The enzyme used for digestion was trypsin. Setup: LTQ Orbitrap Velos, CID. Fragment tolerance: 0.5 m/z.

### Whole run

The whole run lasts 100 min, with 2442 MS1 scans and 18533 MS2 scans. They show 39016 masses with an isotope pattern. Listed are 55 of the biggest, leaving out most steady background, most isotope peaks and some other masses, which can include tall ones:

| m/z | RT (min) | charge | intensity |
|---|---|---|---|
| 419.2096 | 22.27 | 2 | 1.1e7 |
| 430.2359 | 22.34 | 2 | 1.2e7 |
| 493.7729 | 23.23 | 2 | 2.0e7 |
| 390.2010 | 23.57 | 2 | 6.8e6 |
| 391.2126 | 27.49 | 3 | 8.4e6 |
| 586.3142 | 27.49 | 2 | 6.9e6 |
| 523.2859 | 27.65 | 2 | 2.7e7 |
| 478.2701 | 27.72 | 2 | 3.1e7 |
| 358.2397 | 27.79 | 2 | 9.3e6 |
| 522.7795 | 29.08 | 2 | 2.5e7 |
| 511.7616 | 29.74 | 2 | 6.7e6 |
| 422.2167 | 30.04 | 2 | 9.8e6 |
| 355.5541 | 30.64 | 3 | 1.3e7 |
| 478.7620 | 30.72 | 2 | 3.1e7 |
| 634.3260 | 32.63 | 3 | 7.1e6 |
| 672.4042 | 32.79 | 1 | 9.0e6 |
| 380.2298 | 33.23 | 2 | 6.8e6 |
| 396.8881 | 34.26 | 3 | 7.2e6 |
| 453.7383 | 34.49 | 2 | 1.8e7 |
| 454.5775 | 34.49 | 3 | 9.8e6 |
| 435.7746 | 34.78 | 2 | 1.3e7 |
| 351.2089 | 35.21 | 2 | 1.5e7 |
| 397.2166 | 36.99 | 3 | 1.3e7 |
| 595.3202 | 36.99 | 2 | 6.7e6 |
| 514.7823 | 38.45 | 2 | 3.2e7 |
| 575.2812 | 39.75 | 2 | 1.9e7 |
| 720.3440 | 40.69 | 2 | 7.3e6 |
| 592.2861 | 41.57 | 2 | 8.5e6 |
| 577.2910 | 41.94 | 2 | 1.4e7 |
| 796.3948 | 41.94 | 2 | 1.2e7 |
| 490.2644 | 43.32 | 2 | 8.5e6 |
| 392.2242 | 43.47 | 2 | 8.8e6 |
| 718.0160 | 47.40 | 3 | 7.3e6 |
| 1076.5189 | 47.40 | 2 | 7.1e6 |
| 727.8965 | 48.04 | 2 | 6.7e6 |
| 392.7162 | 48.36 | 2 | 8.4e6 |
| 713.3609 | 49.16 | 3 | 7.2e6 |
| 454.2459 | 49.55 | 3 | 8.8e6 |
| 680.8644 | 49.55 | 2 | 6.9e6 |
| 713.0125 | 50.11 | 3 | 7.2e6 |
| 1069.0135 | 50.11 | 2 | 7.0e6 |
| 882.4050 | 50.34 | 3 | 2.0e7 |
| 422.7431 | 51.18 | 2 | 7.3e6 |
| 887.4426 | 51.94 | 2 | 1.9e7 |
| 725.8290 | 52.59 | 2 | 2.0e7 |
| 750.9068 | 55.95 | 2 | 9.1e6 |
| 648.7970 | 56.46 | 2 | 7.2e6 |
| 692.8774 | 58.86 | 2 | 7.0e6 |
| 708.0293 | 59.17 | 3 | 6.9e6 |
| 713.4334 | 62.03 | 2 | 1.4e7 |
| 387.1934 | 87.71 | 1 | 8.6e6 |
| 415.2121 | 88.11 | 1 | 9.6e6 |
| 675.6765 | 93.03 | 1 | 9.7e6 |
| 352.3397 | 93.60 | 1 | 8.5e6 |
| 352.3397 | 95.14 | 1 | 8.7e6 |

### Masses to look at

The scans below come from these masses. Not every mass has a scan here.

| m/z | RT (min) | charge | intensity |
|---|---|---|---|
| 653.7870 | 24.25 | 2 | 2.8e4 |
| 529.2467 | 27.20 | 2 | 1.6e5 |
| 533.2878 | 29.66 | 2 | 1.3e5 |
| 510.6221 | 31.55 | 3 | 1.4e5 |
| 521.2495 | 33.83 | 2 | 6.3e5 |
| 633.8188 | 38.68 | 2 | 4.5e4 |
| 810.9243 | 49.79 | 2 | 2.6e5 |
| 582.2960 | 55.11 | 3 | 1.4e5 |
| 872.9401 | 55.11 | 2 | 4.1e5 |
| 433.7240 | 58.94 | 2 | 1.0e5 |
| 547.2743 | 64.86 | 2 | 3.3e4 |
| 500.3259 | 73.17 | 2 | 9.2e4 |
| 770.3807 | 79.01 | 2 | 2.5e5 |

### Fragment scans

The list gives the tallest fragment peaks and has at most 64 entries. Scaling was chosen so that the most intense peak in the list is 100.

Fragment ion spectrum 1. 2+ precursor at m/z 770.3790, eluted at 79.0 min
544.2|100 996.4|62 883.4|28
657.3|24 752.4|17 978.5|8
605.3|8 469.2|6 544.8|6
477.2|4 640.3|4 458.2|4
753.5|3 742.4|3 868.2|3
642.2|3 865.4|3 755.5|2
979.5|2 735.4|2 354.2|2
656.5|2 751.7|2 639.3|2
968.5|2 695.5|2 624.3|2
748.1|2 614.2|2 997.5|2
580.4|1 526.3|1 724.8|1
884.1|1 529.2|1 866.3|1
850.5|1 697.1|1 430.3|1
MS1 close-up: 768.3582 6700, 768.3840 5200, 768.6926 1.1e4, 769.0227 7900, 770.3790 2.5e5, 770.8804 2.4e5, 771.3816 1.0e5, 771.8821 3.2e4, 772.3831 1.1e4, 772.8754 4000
Identified fragments:
544.2,y6
996.4,b8
477.2,b4-NH3
978.5,b8-H2O
742.4,a6
657.3,y7 or b5
752.4,b6-H2O or y8-H2O
883.4,b7 or y9
997.5,b8 13C
Proposed peptide: QFSMYILLPGAQDG (confidence 0.60)

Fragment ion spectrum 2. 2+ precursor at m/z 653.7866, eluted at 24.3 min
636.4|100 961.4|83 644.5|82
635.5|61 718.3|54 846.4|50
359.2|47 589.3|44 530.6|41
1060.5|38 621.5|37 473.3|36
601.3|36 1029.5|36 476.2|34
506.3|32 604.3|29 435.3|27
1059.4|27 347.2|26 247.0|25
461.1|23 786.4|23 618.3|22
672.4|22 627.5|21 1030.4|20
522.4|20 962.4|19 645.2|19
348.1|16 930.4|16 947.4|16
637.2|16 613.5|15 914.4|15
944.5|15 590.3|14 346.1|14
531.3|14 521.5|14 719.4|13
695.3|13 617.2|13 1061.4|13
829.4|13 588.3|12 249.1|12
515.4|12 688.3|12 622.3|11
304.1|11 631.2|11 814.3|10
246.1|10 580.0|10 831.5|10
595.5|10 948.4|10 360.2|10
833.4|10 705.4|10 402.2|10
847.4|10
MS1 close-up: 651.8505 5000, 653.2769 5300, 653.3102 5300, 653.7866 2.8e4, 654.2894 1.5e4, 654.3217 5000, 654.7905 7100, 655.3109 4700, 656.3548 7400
Identified fragments:
246.1,y2 +AR
347.2,y3 +T
476.2,y4 +E
604.3,y5 +Q
718.3,y6 +N
846.4,y7 +Q
961.4,y8 +D
1060.5,y9 +V
530.6,y9++
588.3,y10++ +D
247.0,b2 +MD
346.1,b3 +V
461.1,b4 +D
589.3,b5 +Q
829.4,y7-NH3
814.3,b7-NH3
644.5,precursor-H2O++
590.3,b5 13C
719.4,y6 13C
847.4,y7 13C
962.4,y8 13C
Proposed peptide: MDVDQNQETAR (confidence 0.99)

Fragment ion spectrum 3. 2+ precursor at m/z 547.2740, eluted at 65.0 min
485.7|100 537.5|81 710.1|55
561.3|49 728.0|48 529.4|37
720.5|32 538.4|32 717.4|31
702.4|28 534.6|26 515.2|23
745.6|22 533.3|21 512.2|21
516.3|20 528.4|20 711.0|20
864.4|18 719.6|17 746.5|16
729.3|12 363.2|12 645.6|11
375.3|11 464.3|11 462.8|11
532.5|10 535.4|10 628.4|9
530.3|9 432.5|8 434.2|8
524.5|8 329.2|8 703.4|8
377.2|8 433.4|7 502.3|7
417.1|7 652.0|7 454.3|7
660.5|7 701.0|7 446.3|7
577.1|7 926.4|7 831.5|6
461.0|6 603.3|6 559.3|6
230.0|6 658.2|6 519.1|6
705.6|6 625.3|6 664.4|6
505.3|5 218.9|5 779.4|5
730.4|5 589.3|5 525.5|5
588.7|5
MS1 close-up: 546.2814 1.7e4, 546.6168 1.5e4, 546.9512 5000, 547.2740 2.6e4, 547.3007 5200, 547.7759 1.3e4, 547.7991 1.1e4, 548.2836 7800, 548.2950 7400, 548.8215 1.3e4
Identified fragments:
375.3,y3 +SIR
561.3,y4 +W
660.5,y5 +V
717.4,y6 +G
864.4,y7 +F
230.0,b2 +DN
377.2,b3 +F
434.2,b4 +G
533.3,b5 +V
417.1,b4-NH3
515.2,b5-H2O
505.3,a5
Proposed peptide: DNFGVWSIR (confidence 0.80)

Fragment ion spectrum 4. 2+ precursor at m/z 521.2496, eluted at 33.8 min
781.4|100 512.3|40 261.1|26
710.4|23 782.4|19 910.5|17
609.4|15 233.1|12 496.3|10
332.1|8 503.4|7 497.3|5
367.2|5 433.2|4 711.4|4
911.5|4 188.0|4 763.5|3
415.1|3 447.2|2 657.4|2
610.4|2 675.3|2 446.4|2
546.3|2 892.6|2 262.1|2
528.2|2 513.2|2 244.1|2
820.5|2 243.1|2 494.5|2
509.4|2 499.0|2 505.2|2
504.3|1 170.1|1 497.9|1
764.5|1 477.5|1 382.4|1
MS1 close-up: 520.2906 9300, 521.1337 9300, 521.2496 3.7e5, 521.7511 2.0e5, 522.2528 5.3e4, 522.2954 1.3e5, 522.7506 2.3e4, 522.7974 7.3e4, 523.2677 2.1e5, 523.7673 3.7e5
Identified fragments:
367.2,y3 +YGK
496.3,y4 +E
609.4,y5 +I
710.4,y6 +T
781.4,y7 +A
910.5,y8 +E
261.1,b2 +ME
332.1,b3 +A
433.2,b4 +T
546.3,b5 +I
675.3,b6 +E
763.5,y7-H2O
415.1,b4-H2O
657.4,b6-H2O
233.1,a2
512.3,precursor-H2O++
610.4,y5 13C
711.4,y6 13C
764.5,y7-H2O 13C
782.4,y7 13C
911.5,y8 13C
Proposed peptide: MEATIEYGK (confidence 0.99)

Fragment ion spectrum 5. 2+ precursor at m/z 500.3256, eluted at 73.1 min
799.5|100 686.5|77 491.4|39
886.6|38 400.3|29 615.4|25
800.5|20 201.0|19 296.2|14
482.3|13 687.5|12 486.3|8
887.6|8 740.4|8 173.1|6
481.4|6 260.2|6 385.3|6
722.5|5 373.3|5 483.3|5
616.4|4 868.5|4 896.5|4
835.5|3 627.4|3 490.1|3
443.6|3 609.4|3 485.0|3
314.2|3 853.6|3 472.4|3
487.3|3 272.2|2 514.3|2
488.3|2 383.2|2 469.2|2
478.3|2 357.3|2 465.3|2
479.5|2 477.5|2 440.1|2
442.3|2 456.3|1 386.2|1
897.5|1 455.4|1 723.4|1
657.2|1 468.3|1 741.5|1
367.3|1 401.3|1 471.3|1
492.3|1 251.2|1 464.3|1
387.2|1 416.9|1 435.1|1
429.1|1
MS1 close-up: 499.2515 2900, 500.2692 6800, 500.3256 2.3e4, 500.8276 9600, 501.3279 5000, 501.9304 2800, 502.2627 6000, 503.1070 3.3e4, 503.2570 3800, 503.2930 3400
Identified fragments:
260.2,y2 +LK
373.3,y3 +I
486.3,y4 +L
686.5,y6 +EA
799.5,y7 +L
400.3,y7++
886.6,y8 +S
201.0,b2 +LS
314.2,b3 +L
514.3,b5 +EA
627.4,b6 +L
740.4,b7 +I
853.6,b8 +L
469.2,y4-NH3
868.5,y8-H2O
296.2,b3-H2O
609.4,b6-H2O
722.5,b7-H2O
835.5,b8-H2O
173.1,a2
491.4,precursor-H2O++
487.3,y4 13C
687.5,y6 13C
723.4,b7-H2O 13C
741.5,b7 13C
800.5,y7 13C
887.6,y8 13C
Proposed peptide: LSLEALILK (confidence 0.55); LLSAELILK (confidence 0.10); LLSEALILK (confidence 0.05)
The peaks leave doubt about the order of one residue pair.

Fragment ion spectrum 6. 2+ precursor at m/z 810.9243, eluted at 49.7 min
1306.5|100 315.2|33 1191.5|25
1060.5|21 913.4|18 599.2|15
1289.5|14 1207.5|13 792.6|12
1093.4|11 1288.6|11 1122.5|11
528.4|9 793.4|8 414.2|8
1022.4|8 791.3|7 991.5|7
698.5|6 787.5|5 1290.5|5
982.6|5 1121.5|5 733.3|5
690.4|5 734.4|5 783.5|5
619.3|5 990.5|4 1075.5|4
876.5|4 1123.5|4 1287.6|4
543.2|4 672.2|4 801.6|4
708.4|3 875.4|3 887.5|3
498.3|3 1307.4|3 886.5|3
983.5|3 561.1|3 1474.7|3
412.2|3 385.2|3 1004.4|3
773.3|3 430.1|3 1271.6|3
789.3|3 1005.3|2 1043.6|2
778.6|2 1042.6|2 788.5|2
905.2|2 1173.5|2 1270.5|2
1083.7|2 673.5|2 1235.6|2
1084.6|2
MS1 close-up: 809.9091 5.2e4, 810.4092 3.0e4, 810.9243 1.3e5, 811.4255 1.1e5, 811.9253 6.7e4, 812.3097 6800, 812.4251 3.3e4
Identified fragments:
315.2,y3 +PAK
414.2,y4 +V
528.4,y5 +N
599.2,y6 +A
698.5,y7 +V
913.4,y9 +TN
1060.5,y10 +F
1191.5,y11 +M
430.1,b5
561.1,b6 +M
708.4,b7 +F
1022.4,b10 +TNV
1093.4,b11 +A
1207.5,b12 +N
1306.5,b13 +V
1474.7,b15 +PA
1043.6,y10-NH3
1173.5,y11-H2O
412.2,b5-H2O
543.2,b6-H2O
690.4,b7-H2O
791.3,b8-H2O
1004.4,b10-H2O
1075.5,b11-H2O
1288.6,b13-H2O
1289.5,b13-NH3
1307.4,b13 13C
Proposed peptide: GTTAVMFTNVANVPAK (confidence 0.95); GTTAVMFVNTANVPAK (confidence 0.05)
More than one sequence is compatible with the scan.

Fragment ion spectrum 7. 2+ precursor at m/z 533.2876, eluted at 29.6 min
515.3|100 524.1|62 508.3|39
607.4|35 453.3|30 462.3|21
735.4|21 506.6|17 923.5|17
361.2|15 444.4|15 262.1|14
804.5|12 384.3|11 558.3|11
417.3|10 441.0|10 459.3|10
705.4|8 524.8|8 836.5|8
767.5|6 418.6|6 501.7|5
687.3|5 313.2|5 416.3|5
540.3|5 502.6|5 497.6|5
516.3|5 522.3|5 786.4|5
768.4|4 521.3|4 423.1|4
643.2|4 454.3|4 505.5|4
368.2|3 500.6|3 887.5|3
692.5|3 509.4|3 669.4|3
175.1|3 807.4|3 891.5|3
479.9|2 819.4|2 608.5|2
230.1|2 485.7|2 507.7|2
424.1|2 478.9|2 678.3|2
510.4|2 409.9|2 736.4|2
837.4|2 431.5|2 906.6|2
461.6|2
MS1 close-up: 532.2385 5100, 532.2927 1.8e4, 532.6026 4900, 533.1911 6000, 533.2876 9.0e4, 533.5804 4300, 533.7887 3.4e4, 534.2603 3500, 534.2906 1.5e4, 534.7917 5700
Identified fragments:
175.1,y1 +R
262.1,y2 +S
361.2,y3 +V
508.3,y4 +F
607.4,y5 +V
735.4,y6 +Q
368.2,y6++
836.5,y7 +T
923.5,y8 +S
462.3,y8++
230.1,b3 +AAS
459.3,b5 +TQ
558.3,b6 +V
705.4,b7 +F
804.5,b8 +V
891.5,b9 +S
819.4,y7-NH3
906.6,y8-NH3
453.3,y8-H2O++
313.2,b4-H2O
540.3,b6-H2O
786.4,b8-H2O
524.1,precursor-H2O++
509.4,y4 13C
608.5,y5 13C
736.4,y6 13C
837.4,y7 13C
Proposed peptide: AASTQVFVSR (confidence 0.99)

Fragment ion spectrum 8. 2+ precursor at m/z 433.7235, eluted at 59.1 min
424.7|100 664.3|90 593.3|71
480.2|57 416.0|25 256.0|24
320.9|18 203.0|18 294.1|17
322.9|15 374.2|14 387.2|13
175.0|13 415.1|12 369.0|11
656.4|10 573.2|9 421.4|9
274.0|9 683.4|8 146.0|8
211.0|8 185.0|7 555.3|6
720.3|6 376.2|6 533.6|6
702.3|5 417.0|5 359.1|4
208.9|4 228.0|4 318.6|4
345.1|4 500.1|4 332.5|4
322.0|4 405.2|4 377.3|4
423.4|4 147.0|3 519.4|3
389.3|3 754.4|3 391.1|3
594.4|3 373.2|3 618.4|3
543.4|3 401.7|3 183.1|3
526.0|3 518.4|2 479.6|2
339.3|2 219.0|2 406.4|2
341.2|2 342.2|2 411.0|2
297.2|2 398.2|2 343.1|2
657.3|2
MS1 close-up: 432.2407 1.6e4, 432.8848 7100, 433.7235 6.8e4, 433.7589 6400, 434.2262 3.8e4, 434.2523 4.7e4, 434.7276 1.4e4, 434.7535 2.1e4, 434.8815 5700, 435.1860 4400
Identified fragments:
147.0,y1 +K
294.1,y2 +F
480.2,y3 +W
593.3,y4 +L
664.3,y5 +A
203.0,b2 +DS
274.0,b3 +A
387.2,b4 +L
573.2,b5 +W
720.3,b6 +F
185.0,b2-H2O
256.0,b3-H2O
702.3,b6-H2O
175.0,a2
424.7,precursor-H2O++
594.4,y4 13C
Proposed peptide: DSALWFK (confidence 0.98)

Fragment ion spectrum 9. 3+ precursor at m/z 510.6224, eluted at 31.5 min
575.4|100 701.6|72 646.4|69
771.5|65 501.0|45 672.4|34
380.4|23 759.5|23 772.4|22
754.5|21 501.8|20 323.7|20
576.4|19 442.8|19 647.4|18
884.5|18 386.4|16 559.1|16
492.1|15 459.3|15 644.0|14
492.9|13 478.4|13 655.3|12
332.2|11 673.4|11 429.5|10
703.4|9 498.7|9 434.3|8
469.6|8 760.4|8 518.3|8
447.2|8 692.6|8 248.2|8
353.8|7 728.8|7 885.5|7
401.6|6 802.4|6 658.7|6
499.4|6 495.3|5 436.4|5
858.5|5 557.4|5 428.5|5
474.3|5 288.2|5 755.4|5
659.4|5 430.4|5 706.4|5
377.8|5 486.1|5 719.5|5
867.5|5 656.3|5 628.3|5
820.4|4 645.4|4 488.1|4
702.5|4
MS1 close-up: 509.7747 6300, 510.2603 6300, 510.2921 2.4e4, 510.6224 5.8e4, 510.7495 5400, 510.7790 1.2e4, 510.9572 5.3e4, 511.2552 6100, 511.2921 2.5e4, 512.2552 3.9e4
Identified fragments:
332.2,y3 +KGK
447.2,y4 +D
518.3,y5 +A
575.4,y6 +G
288.2,y6++
646.4,y7 +A
323.7,y7++
759.5,y8 +I
380.4,y8++
858.5,y9 +V
644.0,y13++
701.6,y14++ +D
672.4,b6
771.5,b7 +V
386.4,b7++
884.5,b8 +I
442.8,b8++
478.4,b9++ +A
557.4,y6-H2O
628.3,y7-H2O
754.5,b7-NH3
576.4,y6 13C
647.4,y7 13C
673.4,b6 13C
755.4,b7-NH3 13C
760.4,y8 13C
772.4,b7 13C
885.5,b8 13C
Proposed peptide: KDDTVIVIAGADKGK (confidence 0.99)

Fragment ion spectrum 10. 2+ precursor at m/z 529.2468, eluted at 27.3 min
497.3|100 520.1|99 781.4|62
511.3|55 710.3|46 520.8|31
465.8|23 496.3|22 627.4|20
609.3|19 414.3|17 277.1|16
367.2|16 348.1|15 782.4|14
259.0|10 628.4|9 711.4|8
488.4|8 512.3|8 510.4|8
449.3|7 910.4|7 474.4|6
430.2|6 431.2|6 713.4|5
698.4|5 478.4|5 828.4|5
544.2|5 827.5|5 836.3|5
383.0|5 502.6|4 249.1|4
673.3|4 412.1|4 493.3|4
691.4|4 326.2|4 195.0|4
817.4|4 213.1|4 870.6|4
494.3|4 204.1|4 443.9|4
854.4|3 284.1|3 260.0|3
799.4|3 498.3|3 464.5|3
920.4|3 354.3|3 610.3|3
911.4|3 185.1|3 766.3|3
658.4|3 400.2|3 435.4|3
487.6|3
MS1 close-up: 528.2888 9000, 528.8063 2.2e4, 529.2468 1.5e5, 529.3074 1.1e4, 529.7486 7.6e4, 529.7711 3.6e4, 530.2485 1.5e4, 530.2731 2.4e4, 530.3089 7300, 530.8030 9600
Against scan 4, the neutral mass is about 15.99 Da heavier. The peaks in common include that scan's y3, y4, y5, y6, y7 and y8. Shifted by that mass: that scan's b2 to 277.1, b3 to 348.1, b4 to 449.3, b6 to 691.4.
Identified fragments:
204.1,y2 +GK
367.2,y3 +Y
496.3,y4 +E
609.3,y5 +I
710.3,y6 +T
781.4,y7 +A
910.4,y8 +E
277.1,b2 +M[Oxidation]E
348.1,b3 +A
449.3,b4 +T
691.4,b6 +IE
854.4,b7 +Y
911.4,b8 +G
259.0,b2-H2O
544.2,b5-H2O
673.3,b6-H2O
836.3,b7-H2O
520.1,precursor-H2O++
610.3,y5 13C
711.4,y6 13C
782.4,y7 13C
Proposed peptide: M[Oxidation]EATIEYGK (confidence 0.99)

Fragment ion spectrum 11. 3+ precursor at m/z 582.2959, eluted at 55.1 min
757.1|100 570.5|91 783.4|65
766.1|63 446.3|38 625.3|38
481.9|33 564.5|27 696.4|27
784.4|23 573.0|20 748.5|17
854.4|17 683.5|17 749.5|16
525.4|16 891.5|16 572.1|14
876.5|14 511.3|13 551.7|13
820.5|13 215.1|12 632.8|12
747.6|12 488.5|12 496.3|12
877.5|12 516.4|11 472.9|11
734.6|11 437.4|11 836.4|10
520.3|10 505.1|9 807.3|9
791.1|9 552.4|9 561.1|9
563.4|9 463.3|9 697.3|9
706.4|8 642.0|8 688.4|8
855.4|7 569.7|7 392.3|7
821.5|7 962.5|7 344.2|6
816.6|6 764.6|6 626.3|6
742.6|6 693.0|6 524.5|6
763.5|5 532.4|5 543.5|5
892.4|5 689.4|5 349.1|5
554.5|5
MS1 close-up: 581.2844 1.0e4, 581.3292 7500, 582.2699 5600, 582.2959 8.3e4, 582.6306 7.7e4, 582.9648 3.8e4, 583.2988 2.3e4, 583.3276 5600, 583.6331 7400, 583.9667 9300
Identified fragments:
496.3,y4
625.3,y5 +E
696.4,y6 +A
783.4,y7 +S
392.3,y7++
854.4,y8 +A
520.3,y10++ +NA
569.7,y11++ +V
642.0,y13++ +SG
766.1,y15++ +FT
816.6,y16++ +T
215.1,b2 +IT
706.4,b7
820.5,b8 +N
891.5,b9 +A
446.3,b9++
962.5,b10 +A
481.9,b10++
525.4,b11++ +S
836.4,y8-H2O
683.5,y14-H2O++
757.1,y15-H2O++
344.2,b3-H2O
688.4,b7-H2O
437.4,b9-H2O++
472.9,b10-H2O++
516.4,b11-H2O++
791.1,b16-H2O++
463.3,b4 or y9++
561.1,b12++ or y11-H2O++
626.3,y5 13C
697.3,y6 13C
784.4,y7 13C
821.5,b8 13C
855.4,y8 13C
892.4,b9 13C
Proposed peptide: ITFTSGVNAASAEFTTK (confidence 0.99)

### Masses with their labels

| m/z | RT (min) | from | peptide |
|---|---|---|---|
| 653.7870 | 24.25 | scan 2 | MDVDQNQETAR |
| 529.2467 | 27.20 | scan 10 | M[Oxidation]EATIEYGK |
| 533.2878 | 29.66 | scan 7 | AASTQVFVSR |
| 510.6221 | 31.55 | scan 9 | KDDTVIVIAGADKGK |
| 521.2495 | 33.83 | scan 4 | MEATIEYGK |
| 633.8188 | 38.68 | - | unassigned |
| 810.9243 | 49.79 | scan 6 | GTTAVMFTNVANVPAK |
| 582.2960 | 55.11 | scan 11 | ITFTSGVNAASAEFTTK |
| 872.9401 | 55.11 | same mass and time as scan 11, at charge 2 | ITFTSGVNAASAEFTTK |
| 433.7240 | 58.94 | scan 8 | DSALWFK |
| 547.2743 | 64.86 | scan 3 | DNFGVWSIR (uncertain) |
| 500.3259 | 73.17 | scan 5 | LSLEALILK (uncertain) |
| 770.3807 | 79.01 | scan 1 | QFSMYILLPGAQDG (uncertain) |